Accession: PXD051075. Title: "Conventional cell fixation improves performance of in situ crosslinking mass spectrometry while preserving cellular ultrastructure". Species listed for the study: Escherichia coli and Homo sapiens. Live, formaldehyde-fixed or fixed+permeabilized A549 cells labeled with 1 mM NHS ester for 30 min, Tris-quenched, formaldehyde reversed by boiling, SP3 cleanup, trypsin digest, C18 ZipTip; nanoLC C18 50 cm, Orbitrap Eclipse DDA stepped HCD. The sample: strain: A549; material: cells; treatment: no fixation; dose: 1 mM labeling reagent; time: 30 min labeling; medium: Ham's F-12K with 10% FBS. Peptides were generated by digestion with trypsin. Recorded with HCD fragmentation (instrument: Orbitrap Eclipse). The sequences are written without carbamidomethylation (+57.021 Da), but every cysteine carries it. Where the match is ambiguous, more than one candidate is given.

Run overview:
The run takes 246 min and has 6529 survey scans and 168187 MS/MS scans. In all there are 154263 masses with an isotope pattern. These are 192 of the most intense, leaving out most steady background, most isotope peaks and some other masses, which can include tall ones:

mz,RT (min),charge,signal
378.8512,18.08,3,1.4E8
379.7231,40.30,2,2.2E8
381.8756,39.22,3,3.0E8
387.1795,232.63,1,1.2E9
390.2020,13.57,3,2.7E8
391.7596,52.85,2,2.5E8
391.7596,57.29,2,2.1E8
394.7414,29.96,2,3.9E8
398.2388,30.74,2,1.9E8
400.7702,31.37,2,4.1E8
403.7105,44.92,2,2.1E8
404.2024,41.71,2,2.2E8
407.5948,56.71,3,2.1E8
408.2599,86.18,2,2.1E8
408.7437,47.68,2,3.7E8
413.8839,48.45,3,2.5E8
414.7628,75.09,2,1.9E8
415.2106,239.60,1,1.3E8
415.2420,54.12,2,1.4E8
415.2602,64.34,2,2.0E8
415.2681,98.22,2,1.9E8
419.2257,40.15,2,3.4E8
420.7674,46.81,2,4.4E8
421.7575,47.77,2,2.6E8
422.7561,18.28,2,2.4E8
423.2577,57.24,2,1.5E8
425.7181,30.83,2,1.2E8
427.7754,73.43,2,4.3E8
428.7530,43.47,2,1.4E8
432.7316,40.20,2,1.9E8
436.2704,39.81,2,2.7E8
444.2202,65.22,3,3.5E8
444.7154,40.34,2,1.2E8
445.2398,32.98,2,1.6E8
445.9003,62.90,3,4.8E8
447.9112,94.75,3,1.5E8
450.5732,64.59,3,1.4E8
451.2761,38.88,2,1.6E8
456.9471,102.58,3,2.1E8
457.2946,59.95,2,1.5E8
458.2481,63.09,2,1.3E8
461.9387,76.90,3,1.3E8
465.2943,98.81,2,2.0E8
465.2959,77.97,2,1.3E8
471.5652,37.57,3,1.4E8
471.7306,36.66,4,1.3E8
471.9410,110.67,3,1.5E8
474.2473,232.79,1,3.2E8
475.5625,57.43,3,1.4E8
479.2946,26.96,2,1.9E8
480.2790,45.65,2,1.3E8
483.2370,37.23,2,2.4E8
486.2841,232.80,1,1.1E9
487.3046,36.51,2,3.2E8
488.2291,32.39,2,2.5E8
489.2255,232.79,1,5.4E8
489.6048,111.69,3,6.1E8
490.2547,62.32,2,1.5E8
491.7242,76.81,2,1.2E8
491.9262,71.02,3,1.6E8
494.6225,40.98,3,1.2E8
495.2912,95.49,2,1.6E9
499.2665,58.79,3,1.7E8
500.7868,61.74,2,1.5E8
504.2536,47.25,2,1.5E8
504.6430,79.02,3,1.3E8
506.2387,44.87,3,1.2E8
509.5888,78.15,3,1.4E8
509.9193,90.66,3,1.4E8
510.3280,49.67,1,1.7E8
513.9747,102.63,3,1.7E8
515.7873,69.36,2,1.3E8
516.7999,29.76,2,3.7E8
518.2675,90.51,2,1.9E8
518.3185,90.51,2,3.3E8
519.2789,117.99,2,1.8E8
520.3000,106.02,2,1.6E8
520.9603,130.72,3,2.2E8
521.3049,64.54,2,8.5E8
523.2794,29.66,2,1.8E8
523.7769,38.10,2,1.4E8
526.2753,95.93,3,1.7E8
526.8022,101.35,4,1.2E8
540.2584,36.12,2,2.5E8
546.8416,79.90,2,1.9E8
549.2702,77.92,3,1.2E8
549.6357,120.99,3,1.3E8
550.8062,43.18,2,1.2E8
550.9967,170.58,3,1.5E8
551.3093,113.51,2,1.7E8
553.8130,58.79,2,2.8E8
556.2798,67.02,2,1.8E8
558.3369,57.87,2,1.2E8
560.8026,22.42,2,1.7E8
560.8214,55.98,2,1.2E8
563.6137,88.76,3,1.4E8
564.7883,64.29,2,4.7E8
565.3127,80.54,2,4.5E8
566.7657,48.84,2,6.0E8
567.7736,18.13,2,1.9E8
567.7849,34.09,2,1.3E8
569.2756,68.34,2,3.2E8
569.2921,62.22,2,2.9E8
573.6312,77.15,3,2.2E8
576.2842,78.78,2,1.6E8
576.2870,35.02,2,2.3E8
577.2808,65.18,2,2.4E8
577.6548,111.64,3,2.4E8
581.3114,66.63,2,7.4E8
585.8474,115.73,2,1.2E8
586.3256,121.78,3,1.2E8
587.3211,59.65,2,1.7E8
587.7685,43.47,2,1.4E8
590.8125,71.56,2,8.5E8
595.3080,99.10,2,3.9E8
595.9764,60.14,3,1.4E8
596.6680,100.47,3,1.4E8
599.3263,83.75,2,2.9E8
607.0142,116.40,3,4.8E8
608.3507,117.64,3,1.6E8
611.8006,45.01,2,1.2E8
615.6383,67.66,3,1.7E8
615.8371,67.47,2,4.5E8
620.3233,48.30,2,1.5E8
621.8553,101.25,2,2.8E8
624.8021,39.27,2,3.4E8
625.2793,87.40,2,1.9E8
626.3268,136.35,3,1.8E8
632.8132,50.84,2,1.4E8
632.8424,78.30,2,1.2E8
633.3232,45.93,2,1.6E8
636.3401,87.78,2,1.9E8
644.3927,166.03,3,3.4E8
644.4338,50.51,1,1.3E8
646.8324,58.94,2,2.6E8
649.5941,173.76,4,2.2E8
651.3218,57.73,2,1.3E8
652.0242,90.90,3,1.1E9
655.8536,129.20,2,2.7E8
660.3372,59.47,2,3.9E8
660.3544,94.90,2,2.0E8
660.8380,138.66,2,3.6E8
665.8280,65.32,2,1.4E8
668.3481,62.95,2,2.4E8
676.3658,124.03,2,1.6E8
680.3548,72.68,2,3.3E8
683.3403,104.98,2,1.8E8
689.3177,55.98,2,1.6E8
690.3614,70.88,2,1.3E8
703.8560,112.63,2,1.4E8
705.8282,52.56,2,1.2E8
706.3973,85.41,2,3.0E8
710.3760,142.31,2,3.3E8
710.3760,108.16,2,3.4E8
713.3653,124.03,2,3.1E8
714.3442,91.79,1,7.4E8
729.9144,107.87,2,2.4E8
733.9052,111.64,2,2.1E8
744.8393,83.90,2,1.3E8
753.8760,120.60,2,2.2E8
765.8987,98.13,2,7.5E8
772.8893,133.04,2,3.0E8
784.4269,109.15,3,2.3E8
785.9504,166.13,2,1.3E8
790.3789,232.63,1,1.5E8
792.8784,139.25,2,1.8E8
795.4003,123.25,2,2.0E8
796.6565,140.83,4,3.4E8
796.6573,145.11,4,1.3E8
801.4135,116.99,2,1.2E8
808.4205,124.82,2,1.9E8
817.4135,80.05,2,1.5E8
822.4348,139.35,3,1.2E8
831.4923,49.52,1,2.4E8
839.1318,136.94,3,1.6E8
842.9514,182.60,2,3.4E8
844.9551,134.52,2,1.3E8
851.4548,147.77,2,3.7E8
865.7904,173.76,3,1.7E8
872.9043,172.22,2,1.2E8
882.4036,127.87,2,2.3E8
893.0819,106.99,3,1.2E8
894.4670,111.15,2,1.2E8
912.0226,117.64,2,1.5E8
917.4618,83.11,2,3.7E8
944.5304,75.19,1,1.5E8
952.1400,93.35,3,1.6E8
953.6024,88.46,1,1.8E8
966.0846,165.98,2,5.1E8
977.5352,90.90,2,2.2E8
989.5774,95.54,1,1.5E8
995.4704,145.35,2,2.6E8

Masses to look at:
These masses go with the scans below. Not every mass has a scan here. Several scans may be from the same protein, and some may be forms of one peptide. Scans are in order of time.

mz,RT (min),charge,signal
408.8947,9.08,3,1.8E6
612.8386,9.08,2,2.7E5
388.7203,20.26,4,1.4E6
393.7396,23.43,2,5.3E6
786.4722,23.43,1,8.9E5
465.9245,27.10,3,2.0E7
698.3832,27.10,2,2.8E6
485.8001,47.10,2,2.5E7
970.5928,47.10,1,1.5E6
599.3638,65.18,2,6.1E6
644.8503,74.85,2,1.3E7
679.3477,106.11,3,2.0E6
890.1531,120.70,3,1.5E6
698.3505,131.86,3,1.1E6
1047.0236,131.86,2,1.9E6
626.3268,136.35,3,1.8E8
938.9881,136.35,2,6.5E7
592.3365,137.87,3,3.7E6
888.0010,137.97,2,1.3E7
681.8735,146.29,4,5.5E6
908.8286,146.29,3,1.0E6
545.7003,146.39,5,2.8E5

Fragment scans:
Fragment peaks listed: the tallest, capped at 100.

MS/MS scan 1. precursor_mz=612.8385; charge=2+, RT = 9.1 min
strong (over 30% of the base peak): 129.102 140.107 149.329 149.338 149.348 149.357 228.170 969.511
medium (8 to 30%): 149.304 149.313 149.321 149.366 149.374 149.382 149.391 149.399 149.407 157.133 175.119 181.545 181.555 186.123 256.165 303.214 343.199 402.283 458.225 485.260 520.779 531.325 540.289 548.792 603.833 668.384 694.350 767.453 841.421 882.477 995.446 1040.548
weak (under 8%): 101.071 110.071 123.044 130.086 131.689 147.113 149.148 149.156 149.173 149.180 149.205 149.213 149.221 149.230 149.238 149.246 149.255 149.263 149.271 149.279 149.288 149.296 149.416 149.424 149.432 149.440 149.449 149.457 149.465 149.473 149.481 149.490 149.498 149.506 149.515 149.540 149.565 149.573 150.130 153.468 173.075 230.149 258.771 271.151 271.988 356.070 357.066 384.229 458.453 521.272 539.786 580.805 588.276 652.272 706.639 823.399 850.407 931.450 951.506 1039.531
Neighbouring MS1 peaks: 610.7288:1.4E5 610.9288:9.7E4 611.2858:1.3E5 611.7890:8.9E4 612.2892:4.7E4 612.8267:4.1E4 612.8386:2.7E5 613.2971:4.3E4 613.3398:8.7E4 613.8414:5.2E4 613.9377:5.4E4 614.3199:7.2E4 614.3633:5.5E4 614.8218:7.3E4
Possible peptides:
* K[Propionyl]ASDVHEVRK [0.90]
Source protein: Pyruvate kinase PKM (PKM, P14618)
Fragment annotation:
969.511,y8
129.102,y1-18
228.170,a2
767.453,y6
256.165,b2
668.384,y5
1040.548,y9
882.477,y7
458.225,b4
402.283,y3
485.260,y8^2
157.133,a1
603.833,parent-18^2
694.350,b6
531.325,y4
540.289,b9^2 iso1
520.779,y9^2
343.199,b3
303.214,y2
539.786,b9^2
147.113,y1
951.506,y8-18
110.071,Imm-H
823.399,b7
384.229,y6^2
130.086,y1-17

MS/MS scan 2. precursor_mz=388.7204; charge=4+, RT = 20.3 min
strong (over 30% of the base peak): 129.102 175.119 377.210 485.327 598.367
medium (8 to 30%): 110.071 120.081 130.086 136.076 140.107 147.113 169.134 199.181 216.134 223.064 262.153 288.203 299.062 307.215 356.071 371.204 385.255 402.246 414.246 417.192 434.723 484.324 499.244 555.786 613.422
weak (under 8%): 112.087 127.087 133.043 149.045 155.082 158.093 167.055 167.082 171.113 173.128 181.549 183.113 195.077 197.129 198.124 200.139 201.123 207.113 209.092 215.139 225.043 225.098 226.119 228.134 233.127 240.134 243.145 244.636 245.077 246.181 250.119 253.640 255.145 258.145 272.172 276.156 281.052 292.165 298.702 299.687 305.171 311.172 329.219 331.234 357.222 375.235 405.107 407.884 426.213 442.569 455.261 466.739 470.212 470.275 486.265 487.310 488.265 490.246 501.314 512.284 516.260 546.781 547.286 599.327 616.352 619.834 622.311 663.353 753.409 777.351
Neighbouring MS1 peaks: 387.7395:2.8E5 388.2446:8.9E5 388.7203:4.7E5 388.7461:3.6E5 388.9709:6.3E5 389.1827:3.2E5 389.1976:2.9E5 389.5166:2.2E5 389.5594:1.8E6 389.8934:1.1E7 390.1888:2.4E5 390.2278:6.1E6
Possible peptides:
* IISKIEN[Deamidated]HEGVRR [0.99]
Source protein: Pyruvate kinase PKM (PKM, P14618)
Fragment annotation:
377.210,y6^2
175.119,y1
110.071,Imm-H
199.181,a2
434.723,y7^2
555.786,y9^2
499.244,y8^2
663.353,y11^2
487.310,y4
158.093,y1-17
547.286,y9-18^2 iso1
546.781,y9-18^2
329.219,ISK internal
112.087,Imm-R-17
753.409,y6
616.352,y5
407.884,b11^3
599.327,y5-17
619.834,y10^2
426.213,y7-17^2
442.569,y11^3

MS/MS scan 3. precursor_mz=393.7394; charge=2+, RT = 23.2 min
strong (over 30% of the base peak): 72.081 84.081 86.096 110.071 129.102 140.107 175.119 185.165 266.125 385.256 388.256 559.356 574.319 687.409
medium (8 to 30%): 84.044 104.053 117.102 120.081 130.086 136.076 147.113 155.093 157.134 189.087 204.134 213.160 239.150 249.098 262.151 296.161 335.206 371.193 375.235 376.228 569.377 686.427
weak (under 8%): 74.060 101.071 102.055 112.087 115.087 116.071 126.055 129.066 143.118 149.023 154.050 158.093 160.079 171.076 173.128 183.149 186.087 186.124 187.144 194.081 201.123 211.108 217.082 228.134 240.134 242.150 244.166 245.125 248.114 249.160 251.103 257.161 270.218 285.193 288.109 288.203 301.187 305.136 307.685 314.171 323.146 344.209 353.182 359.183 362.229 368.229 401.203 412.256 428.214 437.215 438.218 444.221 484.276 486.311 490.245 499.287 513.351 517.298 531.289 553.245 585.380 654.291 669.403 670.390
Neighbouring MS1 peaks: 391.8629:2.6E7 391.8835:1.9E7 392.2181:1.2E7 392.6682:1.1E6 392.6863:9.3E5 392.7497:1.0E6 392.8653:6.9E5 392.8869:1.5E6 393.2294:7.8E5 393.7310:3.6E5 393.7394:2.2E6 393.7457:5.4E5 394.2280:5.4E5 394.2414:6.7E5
Possible peptides:
* VLGEK[Propionyl]GK [0.90]
Source protein: Pyruvate kinase PKM (PKM, P14618)
Fragment annotation:
72.081,Imm-V
86.096,Imm-L/I
574.319,y5
185.165,a2
84.081,Imm-K-17
687.409,y6
129.102,y1-18
388.256,y3
371.193,GEK[Propionyl] internal
147.113,y1
204.134,y2
84.044,Imm-E-18
213.160,b2
130.086,y1-17
102.055,Imm-E
353.182,GEK[Propionyl]-18 internal
517.298,y4
186.124,y2-18
428.214,GEK[Propionyl]G internal
344.209,y6^2
484.276,LGEK[Propionyl] internal
499.287,y4-18

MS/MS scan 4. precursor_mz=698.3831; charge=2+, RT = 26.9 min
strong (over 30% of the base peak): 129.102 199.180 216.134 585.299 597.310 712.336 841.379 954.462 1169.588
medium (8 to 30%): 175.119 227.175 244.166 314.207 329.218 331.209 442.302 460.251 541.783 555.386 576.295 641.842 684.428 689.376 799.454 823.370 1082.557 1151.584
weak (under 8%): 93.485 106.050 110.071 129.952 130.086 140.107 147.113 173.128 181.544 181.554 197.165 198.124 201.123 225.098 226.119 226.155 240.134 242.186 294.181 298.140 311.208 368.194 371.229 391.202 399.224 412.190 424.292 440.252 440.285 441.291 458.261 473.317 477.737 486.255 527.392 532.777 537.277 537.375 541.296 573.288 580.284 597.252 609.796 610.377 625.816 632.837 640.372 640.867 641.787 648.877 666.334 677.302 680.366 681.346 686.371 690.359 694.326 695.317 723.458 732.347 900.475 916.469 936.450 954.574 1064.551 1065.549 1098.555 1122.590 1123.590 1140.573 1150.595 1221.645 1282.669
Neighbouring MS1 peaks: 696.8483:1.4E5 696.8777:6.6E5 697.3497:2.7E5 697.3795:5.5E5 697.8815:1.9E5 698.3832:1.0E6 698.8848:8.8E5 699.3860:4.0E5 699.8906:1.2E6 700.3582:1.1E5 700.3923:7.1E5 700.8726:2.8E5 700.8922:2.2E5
Against scan 2, the neutral mass is about 156.10 Da lighter. Shared peaks include that scan's y1. Moved by the same mass, divided by the ion's charge: scan 2's y4 to 331.209 (y3 here), y5 to 460.251 (y4 here), y6 to 597.310 (y5 here), y9^2 to 477.737 (y8^2 here), y10^2 to 541.783 (y9^2 here).
Possible peptides:
* IISKIEN[Deamidated]HEGVR [0.99]
Source protein: Pyruvate kinase PKM (PKM, P14618)
Fragment annotation:
597.310,y5
954.462,y8
841.379,y7
216.134,SK internal
585.299,y10^2
1169.588,y10
199.180,a2
712.336,y6
227.175,b2
689.376,parent-18^2
576.295,y10-18^2
541.783,y9^2
331.209,y3
555.386,b5
1151.584,y10-18
641.842,y11^2
175.119,y1
1082.557,y9
329.218,ISK internal
799.454,b7
442.302,b4
314.207,b3
823.370,y7-18
684.428,b6
460.251,y4
694.326,y6-18
537.375,b5-18
936.450,y8-18
198.124,SK-18 internal
311.208,ISK-18 internal
458.261,SKIE internal
477.737,y8^2
173.128,IS-28 internal
532.777,y9-18^2
1065.549,b9
580.284,y5-17
424.292,b4-18
632.837,y11-18^2
695.317,y6-17
201.123,IS internal
527.392,a5
1064.551,y9-18
1282.669,y11
242.186,KI internal
110.071,Imm-H
1221.645,b11
486.255,KIEN[Deamidated] internal
371.229,KIE internal
412.190,y7-18^2

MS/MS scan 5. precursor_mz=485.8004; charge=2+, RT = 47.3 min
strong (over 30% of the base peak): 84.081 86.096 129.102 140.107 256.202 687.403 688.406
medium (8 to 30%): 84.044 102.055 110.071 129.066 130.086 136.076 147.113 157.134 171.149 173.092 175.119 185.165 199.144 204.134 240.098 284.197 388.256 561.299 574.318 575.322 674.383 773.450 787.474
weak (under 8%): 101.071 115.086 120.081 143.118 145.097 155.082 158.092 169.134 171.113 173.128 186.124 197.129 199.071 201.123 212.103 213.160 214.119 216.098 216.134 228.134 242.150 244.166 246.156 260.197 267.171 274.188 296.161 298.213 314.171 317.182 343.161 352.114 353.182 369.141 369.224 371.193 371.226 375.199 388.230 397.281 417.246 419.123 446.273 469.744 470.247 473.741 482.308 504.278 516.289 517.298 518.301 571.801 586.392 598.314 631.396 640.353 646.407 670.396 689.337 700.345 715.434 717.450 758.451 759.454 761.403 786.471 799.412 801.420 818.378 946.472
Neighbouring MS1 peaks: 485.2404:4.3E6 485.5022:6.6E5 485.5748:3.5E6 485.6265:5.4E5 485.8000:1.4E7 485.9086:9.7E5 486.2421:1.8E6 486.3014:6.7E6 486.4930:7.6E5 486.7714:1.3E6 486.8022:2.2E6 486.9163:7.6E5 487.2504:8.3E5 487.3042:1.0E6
Against scan 3, the neutral mass is about 184.12 Da heavier. Recurring here: that scan's y1, y2, y3, y4, y5 and y6. Shifted by that mass: scan 3's b2 to 397.281 (b3 here).
Possible peptides:
* K[Propionyl]VLGEK[Propionyl]GK [0.90]
Source protein: Pyruvate kinase PKM (PKM, P14618)
Fragment annotation:
256.202,a2
86.096,Imm-L/I
84.081,Imm-K-17
687.403,y6
129.102,y1-18
157.134,a1
574.318,y5
284.197,b2
388.256,y3
147.113,y1
204.134,y2
84.044,Imm-E-18
102.055,Imm-E
130.086,y1-17
371.193,GEK[Propionyl] internal
186.124,y2-18
397.281,b3
786.471,y7
517.298,y4
267.171,b2-17
353.182,GEK[Propionyl]-18 internal
371.226,y3-17

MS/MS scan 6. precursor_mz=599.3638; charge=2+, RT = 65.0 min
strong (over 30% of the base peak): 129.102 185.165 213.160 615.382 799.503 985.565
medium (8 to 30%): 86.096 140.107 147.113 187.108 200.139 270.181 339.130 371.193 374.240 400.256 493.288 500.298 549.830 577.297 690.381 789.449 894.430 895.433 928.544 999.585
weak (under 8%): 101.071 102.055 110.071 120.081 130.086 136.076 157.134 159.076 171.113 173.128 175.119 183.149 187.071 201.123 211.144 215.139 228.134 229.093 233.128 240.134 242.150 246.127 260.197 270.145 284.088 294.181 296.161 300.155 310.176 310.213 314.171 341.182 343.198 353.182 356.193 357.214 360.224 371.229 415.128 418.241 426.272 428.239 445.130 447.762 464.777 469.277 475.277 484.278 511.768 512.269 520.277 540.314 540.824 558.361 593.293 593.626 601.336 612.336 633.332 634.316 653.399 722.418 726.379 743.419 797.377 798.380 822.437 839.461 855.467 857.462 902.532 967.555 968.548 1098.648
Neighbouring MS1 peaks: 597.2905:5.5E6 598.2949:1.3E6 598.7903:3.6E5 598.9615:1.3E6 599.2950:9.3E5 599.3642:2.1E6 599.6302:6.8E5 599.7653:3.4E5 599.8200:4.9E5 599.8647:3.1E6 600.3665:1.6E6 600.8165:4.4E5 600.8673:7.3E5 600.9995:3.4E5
Compared with scan 3, the neutral mass is about 411.25 Da heavier. Recurring here: that scan's b2 and y1. Shifted by that mass: that scan's y2 to 615.382 (y5 here), y3 to 799.503 (y6 here), y4 to 928.544 (y7 here), y5 to 985.565 (y8 here), y6 to 1098.648 (y9 here).
Possible peptides:
* VLGEK[Propionyl]GK[Propionyl]NIK [0.90]
Source protein: Pyruvate kinase PKM (PKM, P14618)
Fragment annotation:
985.565,y8
185.165,a2
129.102,y1-18
615.382,y5
213.160,b2
799.503,y6
549.830,y9^2
147.113,y1
86.096,Imm-L/I
400.256,y6^2
374.240,y3
371.193,GEK[Propionyl] internal
493.288,y8^2
200.139,NI-28 internal
270.181,b3
928.544,y7
260.197,y2
130.086,y1-17
1098.648,y9
558.361,y4
187.071,GE internal
353.182,GEK[Propionyl]-18 internal
484.278,y8-18^2
242.150,K[Propionyl]G internal
159.076,GE-28 internal
356.193,GK[Propionyl]N internal
171.113,LG internal
296.161,EK[Propionyl]-18 internal
300.155,LGE internal
426.272,K[Propionyl]GK[Propionyl] internal
968.548,y8-17
540.314,K[Propionyl]GK[Propionyl]N internal
357.214,y3-17
102.055,Imm-E
464.777,y7^2
967.555,y8-18
469.277,GK[Propionyl]NI internal
314.171,EK[Propionyl] internal
228.134,NI internal
540.824,y9-18^2

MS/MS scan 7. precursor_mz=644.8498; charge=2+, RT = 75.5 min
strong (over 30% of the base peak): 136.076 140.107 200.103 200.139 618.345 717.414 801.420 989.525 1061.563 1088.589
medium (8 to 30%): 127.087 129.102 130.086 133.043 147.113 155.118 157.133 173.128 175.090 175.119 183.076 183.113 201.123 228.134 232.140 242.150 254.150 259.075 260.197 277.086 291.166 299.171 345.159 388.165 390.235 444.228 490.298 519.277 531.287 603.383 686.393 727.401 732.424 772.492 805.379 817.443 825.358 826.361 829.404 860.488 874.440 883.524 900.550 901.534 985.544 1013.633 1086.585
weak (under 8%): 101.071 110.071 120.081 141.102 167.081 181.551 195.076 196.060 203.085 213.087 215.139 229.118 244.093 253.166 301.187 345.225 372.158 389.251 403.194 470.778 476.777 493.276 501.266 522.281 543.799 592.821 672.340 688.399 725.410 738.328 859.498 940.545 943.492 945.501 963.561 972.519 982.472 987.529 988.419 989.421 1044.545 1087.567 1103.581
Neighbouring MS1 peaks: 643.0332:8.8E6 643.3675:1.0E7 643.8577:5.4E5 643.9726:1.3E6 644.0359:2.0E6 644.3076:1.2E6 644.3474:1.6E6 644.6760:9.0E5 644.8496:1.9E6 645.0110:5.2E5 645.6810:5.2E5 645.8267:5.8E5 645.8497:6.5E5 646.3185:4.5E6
Possible peptides:
* NICK[Propionyl]VVEVGSK [0.90]
Source protein: Pyruvate kinase PKM (PKM, P14618)
Fragment annotation:
200.139,a2
1061.563,y9
717.414,y7
618.345,y6
531.287,y9^2
901.534,y8
129.102,y1-18
228.134,b2
291.166,y3
390.235,y4
519.277,y5
147.113,y1
444.228,CK[Propionyl]V internal
133.043,Imm-C(cam)
883.524,y8-18
130.086,y1-17
388.165,b3
522.281,y9-18^2
1044.545,y9-17
501.266,y5-18

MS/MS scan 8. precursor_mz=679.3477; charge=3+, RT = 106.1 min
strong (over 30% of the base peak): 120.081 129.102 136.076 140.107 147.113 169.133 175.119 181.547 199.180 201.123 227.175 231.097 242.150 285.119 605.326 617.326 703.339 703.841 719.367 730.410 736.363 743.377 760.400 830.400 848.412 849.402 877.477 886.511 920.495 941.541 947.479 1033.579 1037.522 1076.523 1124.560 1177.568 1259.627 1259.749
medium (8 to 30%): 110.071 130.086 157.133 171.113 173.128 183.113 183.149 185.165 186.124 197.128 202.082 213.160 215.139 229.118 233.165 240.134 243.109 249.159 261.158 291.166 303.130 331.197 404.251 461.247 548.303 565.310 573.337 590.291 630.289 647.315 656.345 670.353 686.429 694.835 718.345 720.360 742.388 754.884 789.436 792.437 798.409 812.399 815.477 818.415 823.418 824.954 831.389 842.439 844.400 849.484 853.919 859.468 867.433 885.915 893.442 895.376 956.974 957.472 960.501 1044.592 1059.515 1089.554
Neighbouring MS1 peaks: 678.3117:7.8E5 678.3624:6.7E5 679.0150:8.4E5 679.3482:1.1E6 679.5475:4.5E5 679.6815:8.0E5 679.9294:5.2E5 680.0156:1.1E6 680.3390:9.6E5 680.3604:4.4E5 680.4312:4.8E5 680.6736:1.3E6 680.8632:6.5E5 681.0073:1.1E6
Possible peptides:
* QKGADFLVTEVENGGSLGSK [0.99]
Source protein: Pyruvate kinase PKM (PKM, P14618)
Fragment annotation:
848.412,y9
129.102,y1-18
120.081,b2-18^2
947.479,y10
719.367,y8
605.326,y7
760.400,b7
1177.568,y12
147.113,y1
743.377,b7-17
1076.523,y11
736.363,b14-17^2
830.400,y9-18
742.388,b7-18
647.315,b6
202.082,GGS internal
831.389,y9-17
291.166,y3
1089.554,b10
548.303,y6
842.439,b8-17
893.442,b18-17^2
130.086,y1-17
630.289,b6-17
404.251,y4
240.134,b2-17
859.468,b8
Likely co-fragmented peptide: GKENQLQLSCFINQEVK (3+), giving b2 186.124, y5 617.326, b6 670.353, y6 730.410, b7 798.409, y7 877.477

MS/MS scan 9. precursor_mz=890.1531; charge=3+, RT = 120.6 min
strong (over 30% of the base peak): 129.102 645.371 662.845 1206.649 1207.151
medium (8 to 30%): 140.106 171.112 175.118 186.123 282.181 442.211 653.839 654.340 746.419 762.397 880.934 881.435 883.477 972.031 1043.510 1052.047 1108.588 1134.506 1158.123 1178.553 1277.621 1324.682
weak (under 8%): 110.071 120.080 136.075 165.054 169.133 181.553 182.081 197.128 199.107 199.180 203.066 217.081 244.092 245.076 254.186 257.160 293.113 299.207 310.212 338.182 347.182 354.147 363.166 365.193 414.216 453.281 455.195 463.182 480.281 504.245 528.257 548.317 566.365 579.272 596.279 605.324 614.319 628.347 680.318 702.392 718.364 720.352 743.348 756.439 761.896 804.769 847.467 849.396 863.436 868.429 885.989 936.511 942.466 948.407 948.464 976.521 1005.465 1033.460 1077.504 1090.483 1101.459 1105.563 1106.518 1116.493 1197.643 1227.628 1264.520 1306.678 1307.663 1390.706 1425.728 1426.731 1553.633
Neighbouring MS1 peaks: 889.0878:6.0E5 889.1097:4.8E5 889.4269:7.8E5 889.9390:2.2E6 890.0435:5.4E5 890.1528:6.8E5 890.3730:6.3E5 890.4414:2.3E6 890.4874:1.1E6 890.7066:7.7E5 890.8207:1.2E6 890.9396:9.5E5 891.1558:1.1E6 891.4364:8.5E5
Possible peptides:
* AGKPVICATQMLESMIK[Propionyl]KPRPTR [0.20]
* AGKPVICATQMLESMIKK[Propionyl]PRPTR [0.15]
Positional isomers that this scan does not fully resolve.
Source protein: Pyruvate kinase PKM (PKM, P14618), if the peptide is right
Fragment annotation (top candidate):
1207.151,y20^2 iso1
1206.649,y20^2
1052.047,y17^2
1108.588,y18^2
175.118,y1
1158.123,y19^2
972.031,y16^2
804.769,y20^3
453.281,b5
936.511,y15^2
257.160,b3
120.080,b3-18^2
847.467,y21^3
1197.643,y20-18^2
566.365,b6
885.989,y14^2
756.439,y12^2

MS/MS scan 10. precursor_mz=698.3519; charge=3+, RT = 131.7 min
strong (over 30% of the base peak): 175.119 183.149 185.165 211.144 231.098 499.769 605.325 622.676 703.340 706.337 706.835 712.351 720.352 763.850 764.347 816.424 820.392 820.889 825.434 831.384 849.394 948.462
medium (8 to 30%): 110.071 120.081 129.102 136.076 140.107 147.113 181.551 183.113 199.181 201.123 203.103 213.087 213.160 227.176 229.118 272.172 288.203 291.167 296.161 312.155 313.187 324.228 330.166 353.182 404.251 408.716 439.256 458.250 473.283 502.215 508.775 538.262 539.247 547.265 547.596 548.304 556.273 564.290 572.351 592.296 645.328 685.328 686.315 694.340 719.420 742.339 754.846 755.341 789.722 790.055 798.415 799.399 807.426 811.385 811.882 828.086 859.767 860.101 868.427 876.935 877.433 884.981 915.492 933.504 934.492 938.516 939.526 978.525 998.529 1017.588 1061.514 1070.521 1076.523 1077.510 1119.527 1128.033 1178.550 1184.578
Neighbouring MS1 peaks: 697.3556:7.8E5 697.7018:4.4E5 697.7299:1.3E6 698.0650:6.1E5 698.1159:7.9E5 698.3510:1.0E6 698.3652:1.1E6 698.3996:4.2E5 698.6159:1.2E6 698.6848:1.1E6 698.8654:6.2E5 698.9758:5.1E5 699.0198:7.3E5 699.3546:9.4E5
Against scan 8, the neutral mass is about 57.01 Da heavier. The peaks in common include scan 8's y1, y3, y4, y6 and y7.
Possible peptides:
* QK[Propionyl]GADFLVTEVEN[Deamidated]GGSLGSK [0.90]
Source protein: Pyruvate kinase PKM (PKM, P14618)
Fragment annotation:
849.394,y9
720.352,y8
816.424,b7
703.340,b6
948.462,y10
605.325,y7
499.769,b9-18^2
831.384,y9-18
1178.550,y12
120.081,Imm-F
129.102,y1-18
291.167,y3
686.315,b6-17
915.492,b8
1077.510,y11
798.415,b7-18
408.716,b7^2
799.399,b7-17
548.304,y6
458.250,b8^2
685.328,b6-18
296.161,b2-17
404.251,y4
147.113,y1
313.187,b2
556.273,b5
564.290,b10-18^2
330.166,VTE internal
998.529,b9-18
353.182,b3-17
312.155,VTE-18 internal
508.775,b9^2
538.262,b5-18

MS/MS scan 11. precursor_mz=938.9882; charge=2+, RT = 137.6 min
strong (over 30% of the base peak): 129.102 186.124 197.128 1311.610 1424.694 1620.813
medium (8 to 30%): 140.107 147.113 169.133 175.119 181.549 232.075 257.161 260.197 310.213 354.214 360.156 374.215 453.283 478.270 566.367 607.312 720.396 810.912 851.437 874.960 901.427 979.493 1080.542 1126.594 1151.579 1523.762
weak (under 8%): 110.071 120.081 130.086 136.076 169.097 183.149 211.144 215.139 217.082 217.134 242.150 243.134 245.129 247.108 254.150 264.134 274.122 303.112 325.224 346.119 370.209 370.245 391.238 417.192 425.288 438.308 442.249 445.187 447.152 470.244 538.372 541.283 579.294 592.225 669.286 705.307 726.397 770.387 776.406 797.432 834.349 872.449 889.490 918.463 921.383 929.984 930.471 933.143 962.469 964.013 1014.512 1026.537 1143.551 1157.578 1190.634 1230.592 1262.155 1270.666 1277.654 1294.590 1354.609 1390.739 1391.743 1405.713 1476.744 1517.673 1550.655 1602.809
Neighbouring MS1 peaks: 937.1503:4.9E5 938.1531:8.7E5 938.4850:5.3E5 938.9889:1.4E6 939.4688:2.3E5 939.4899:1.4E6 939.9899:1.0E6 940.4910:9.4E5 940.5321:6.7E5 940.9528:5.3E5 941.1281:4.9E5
Possible peptides:
* AGKPVICATQMLESMIK [0.99]
Source protein: Pyruvate kinase PKM (PKM, P14618)
Fragment annotation:
129.102,y1-18
1311.610,y11
1620.813,y14
1424.694,y12
186.124,GK internal
197.128,PV internal
810.912,y14^2
1151.579,y10
169.133,PV-28 internal
566.367,b6
453.283,b5
478.270,y4
1080.542,y9
310.213,PVI internal
257.161,b3
720.396,y6
260.197,y2
1523.762,y13
607.312,y5
147.113,y1
354.214,b4
874.960,y15^2
851.437,y7
979.493,y8
232.075,CA internal
374.215,y3-17
1157.578,b11
391.238,y3
470.244,PVIC internal
541.283,PVICA internal
1026.537,b10
726.397,b7
274.122,IC internal
130.086,y1-17
243.134,LE internal
1270.666,b12
538.372,a6
797.432,b8
929.984,parent-18^2
325.224,KPV internal
1294.590,y11-17
1602.809,y14-18
425.288,a5
962.469,y8-17
930.471,parent-17^2
215.139,LE-28 internal
438.308,KPVI internal
217.082,ES internal
579.294,b11^2

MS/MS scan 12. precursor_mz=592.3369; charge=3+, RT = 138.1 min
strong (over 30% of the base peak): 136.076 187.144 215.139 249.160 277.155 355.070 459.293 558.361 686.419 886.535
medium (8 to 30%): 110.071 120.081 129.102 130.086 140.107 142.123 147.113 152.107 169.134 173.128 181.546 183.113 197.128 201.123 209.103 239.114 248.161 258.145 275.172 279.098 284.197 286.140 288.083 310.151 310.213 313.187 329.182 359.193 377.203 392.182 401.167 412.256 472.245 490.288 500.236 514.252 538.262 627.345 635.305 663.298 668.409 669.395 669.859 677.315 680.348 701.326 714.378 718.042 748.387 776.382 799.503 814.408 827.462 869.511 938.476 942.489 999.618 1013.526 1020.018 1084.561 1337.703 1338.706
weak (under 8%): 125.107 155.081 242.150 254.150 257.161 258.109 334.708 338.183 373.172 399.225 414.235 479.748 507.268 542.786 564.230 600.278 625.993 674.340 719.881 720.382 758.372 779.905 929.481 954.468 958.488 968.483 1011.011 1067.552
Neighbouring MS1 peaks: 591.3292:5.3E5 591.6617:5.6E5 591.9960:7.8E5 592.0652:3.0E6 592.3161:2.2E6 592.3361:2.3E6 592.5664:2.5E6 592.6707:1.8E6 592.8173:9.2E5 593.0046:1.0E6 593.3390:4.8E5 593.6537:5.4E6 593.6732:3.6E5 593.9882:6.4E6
Possible peptides:
* IYVDDGLISLQVK[Propionyl]QK [0.90]
Source protein: Pyruvate kinase PKM (PKM, P14618)
Fragment annotation:
886.535,y7
249.160,a2
136.076,Imm-Y
686.419,y5
459.293,y3
558.361,y4
277.155,b2
799.503,y6
776.382,b7
129.102,y1-18
401.167,DDGL internal
663.298,b6
669.395,y5-17
999.618,y8
147.113,y1
286.140,DGL internal
288.083,DDG internal
258.145,y2-17
275.172,y2
748.387,a7
130.086,y1-17
412.256,QVK[Propionyl] internal
635.305,a6
329.182,SLQ internal
284.197,GLI internal
869.511,y7-17
958.488,b9-18
257.161,y2-18
399.225,DGLI internal
758.372,b7-18

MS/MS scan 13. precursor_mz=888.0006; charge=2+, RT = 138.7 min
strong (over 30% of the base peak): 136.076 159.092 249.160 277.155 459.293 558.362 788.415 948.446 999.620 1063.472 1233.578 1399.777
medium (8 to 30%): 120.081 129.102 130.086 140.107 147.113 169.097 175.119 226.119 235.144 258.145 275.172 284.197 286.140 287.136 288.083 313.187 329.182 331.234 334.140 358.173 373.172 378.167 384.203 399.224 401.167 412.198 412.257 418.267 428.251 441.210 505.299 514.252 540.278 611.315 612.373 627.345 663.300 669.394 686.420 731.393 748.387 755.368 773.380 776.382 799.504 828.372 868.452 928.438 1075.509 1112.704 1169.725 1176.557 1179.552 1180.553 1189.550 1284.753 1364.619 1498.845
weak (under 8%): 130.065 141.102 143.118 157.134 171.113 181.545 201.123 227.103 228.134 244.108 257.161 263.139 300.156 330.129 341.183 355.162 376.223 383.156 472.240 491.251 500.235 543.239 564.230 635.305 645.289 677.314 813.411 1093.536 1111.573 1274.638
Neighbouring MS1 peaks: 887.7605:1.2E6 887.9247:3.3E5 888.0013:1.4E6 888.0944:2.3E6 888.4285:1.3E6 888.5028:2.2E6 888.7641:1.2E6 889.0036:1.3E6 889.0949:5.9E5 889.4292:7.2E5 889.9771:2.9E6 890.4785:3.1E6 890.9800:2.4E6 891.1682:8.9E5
The same neutral mass as scan 12, in a different charge state. The peaks in common include that scan's b7, y1, y2, y3, y4, y5, y6 and y8.
Possible peptides:
* IYVDDGLISLQVK[Propionyl]QK [0.90]
Source protein: Pyruvate kinase PKM (PKM, P14618)
Fragment annotation:
249.160,a2
277.155,b2
999.620,y8
459.293,y3
1399.777,y12
136.076,Imm-Y
558.362,y4
1169.725,y10
686.420,y5
799.504,y6
1284.753,y11
1498.845,y13
401.167,DDGL internal
286.140,DGL internal
258.145,y2-17
235.144,YV-28 internal
147.113,y1
129.102,y1-18
1112.704,y9
329.182,SLQ internal
288.083,DDG internal
313.187,K[Propionyl]Q internal
663.300,b6
275.172,y2
428.251,SLQV internal
284.197,VK[Propionyl] internal
130.086,y1-17
669.394,y5-17
412.257,QVK[Propionyl] internal
776.382,b7
399.224,DGLI internal
378.167,YVD internal
748.387,a7
330.129,VDD internal
201.123,IS internal
171.113,GL internal
143.118,GL-28 internal
645.289,b6-18
228.134,QV internal
376.223,b3
635.305,a6
491.251,b4
263.139,YV internal
257.161,y2-18

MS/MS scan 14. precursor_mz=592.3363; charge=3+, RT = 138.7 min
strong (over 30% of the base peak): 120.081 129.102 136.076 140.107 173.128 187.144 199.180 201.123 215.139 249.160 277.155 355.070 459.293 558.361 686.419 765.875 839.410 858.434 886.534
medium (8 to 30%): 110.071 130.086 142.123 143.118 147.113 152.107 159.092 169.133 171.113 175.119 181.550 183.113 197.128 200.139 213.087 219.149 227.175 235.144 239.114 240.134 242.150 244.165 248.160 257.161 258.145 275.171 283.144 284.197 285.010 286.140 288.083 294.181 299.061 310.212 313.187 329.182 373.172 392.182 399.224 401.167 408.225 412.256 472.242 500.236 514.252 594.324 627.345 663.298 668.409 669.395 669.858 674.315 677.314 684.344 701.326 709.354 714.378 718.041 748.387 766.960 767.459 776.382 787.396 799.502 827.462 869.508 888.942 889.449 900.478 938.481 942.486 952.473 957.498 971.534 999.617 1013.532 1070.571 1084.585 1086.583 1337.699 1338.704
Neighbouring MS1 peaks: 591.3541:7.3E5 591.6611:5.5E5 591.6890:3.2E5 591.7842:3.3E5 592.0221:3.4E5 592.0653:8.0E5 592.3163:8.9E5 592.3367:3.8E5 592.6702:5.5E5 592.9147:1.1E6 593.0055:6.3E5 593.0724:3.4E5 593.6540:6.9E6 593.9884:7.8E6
The same neutral mass as scan 13, in a different charge state and at about the same time. The peaks in common include scan 13's b7, y1, y2, y3, y4, y5, y6 and y8.
Possible peptides:
* IYVDDGLISLQVK[Propionyl]QK [0.90]
Source protein: Pyruvate kinase PKM (PKM, P14618)
Fragment annotation:
136.076,Imm-Y
886.534,y7
249.160,a2
686.419,y5
459.293,y3
558.361,y4
277.155,b2
129.102,y1-18
776.382,b7
147.113,y1
669.395,y5-17
799.502,y6
401.167,DDGL internal
663.298,b6
999.617,y8
258.145,y2-17
275.171,y2
286.140,DGL internal
130.086,y1-17
284.197,GLI internal
869.508,y7-17
288.083,DDG internal
748.387,a7
329.182,SLQ internal
257.161,y2-18
412.256,QVK[Propionyl] internal
399.224,DGLI internal

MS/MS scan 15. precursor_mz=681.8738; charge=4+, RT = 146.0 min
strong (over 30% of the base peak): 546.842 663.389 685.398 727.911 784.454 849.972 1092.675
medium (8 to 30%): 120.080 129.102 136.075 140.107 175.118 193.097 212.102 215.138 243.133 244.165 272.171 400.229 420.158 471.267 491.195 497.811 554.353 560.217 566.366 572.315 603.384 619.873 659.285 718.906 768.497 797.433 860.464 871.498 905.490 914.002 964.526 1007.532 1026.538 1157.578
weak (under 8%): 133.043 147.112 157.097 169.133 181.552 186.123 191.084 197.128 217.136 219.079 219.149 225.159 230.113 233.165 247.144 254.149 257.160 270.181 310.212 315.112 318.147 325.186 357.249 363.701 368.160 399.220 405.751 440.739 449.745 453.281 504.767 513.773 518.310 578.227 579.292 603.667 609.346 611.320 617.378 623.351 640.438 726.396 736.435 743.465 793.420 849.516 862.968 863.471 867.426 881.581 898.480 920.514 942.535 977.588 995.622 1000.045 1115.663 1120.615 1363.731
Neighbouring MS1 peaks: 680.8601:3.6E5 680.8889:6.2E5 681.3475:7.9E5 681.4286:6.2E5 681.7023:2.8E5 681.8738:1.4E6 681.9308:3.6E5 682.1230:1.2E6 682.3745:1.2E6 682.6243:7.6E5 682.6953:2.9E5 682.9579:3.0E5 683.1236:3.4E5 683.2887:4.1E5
Compared with scan 11, the neutral mass is about 847.50 Da heavier. Shared peaks include that scan's b3, b5, b6, b7, b8, b10, b11 and b11^2.
Possible peptides:
* AGKPVICATQMLESMIK[Propionyl]K[Propionyl]PRPTR [0.90]
Source protein: Pyruvate kinase PKM (PKM, P14618)
Fragment annotation:
727.911,y11^2
784.454,y12^2
663.389,y10^2
849.972,y13^2
554.353,y8^2
619.873,y9^2
914.002,y14^2
120.080,b3-18^2
566.366,b6
1026.538,b10
243.133,LE internal
797.433,b8
215.138,LE-28 internal
497.811,y7^2
718.906,y11-18^2
905.490,y14-17^2
175.118,y1
212.102,TQ-18 internal
964.526,y15^2
1157.578,b11
197.128,PV internal
609.346,y5-17
726.396,b7
186.123,GK internal
440.739,b9-18^2
898.480,b9
453.281,b5
230.113,TQ internal
219.079,SM internal
579.292,b11^2
169.133,PV-28 internal
1000.045,y16^2
504.767,b10-18^2
310.212,PVI internal
449.745,b9^2
977.588,y7-17
405.751,y6^2
363.701,b7^2
399.220,b8^2
257.160,b3
513.773,b10^2
133.043,Imm-C(cam)
191.084,SM-28 internal

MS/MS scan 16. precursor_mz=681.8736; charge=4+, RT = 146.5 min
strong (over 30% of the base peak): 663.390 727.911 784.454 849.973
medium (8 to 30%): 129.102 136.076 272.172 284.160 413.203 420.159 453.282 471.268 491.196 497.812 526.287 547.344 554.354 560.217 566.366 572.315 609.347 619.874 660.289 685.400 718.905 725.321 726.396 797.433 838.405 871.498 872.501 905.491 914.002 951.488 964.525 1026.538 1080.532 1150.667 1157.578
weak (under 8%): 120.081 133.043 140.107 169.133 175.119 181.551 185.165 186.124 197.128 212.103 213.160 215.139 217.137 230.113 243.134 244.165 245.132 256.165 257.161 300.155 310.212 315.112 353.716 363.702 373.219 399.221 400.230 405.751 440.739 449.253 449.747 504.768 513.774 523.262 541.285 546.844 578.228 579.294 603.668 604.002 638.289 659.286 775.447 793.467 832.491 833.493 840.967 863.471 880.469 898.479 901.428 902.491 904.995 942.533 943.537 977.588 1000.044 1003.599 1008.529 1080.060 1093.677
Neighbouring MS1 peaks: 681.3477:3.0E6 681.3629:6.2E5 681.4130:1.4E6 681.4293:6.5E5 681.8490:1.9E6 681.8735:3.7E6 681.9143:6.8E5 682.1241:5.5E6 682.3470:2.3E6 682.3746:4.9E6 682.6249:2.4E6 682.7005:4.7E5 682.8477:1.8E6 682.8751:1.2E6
Same precursor as scan 15. Recurring here: scan 15's y9^2, y10^2, y11^2, y12^2, y13^2, y14^2, y15^2 and y16^2.
Possible peptides:
* AGKPVICATQMLESMIK[Propionyl]K[Propionyl]PRPTR [0.90]
Source protein: Pyruvate kinase PKM (PKM, P14618)
Fragment annotation:
727.911,y11^2
784.454,y12^2
663.390,y10^2
849.973,y13^2
554.354,y8^2
619.874,y9^2
914.002,y14^2
566.366,b6
1026.538,b10
797.433,b8
497.812,y7^2
905.491,y14-17^2
609.347,y5-17
718.905,y11-18^2
453.282,b5
964.525,y15^2
1157.578,b11
726.396,b7
186.124,GK internal
175.119,y1
185.165,VI-28 internal
243.134,LE internal
197.128,PV internal
898.479,b9
504.768,b10-18^2
230.113,TQ internal
405.751,y6^2
449.747,b9^2
513.774,b10^2
257.161,b3
120.081,b3-18^2
310.212,PVI internal
440.739,b9-18^2
213.160,VI internal
1000.044,y16^2
215.139,LE-28 internal
579.294,b11^2
217.137,ML-28 internal
363.702,b7^2
793.467,y6-17
977.588,y7-17
880.469,b9-18
399.221,b8^2
373.219,y3
1008.529,b10-18
169.133,PV-28 internal
133.043,Imm-C(cam)
904.995,y14-18^2
245.132,ML internal
840.967,y13-18^2
212.103,TQ-18 internal
1080.060,y17^2
775.447,y12-18^2

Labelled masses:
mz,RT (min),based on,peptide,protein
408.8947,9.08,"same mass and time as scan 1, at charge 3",K[Propionyl]ASDVHEVRK,PKM
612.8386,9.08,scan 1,K[Propionyl]ASDVHEVRK,PKM
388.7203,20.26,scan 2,IISKIEN[Deamidated]HEGVRR,PKM
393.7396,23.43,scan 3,VLGEK[Propionyl]GK,PKM
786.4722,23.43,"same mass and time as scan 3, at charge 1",VLGEK[Propionyl]GK,PKM
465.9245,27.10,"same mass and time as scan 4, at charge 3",IISKIEN[Deamidated]HEGVR,PKM
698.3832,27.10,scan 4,IISKIEN[Deamidated]HEGVR,PKM
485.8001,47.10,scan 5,K[Propionyl]VLGEK[Propionyl]GK,PKM
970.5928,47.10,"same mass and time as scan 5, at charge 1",K[Propionyl]VLGEK[Propionyl]GK,PKM
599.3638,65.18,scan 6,VLGEK[Propionyl]GK[Propionyl]NIK,PKM
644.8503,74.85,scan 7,NICK[Propionyl]VVEVGSK,PKM
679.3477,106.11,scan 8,QKGADFLVTEVENGGSLGSK,PKM
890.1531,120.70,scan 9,AGKPVICATQMLESMIK[Propionyl]KPRPTR (only a guess),"PKM, if the peptide is right"
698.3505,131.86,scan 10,QK[Propionyl]GADFLVTEVEN[Deamidated]GGSLGSK,PKM
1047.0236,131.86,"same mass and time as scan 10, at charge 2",QK[Propionyl]GADFLVTEVEN[Deamidated]GGSLGSK,PKM
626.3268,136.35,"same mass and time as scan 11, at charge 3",AGKPVICATQMLESMIK,PKM
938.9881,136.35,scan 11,AGKPVICATQMLESMIK,PKM
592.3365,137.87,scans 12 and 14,IYVDDGLISLQVK[Propionyl]QK,PKM
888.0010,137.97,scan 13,IYVDDGLISLQVK[Propionyl]QK,PKM
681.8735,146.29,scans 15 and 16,AGKPVICATQMLESMIK[Propionyl]K[Propionyl]PRPTR,PKM
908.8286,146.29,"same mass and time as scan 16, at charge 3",AGKPVICATQMLESMIK[Propionyl]K[Propionyl]PRPTR,PKM
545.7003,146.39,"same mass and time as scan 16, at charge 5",AGKPVICATQMLESMIK[Propionyl]K[Propionyl]PRPTR,PKM

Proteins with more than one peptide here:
- Scans 1, 2, 3, 4, 5, 6, 7, 8, 10, 11, 12, 13, 14, 15 and 16: 11 peptides of Pyruvate kinase PKM (PKM, P14618). These scans cover residues 163-206, 247-279 and 320-342 of its 531 residues. Scan 9 may belong here too.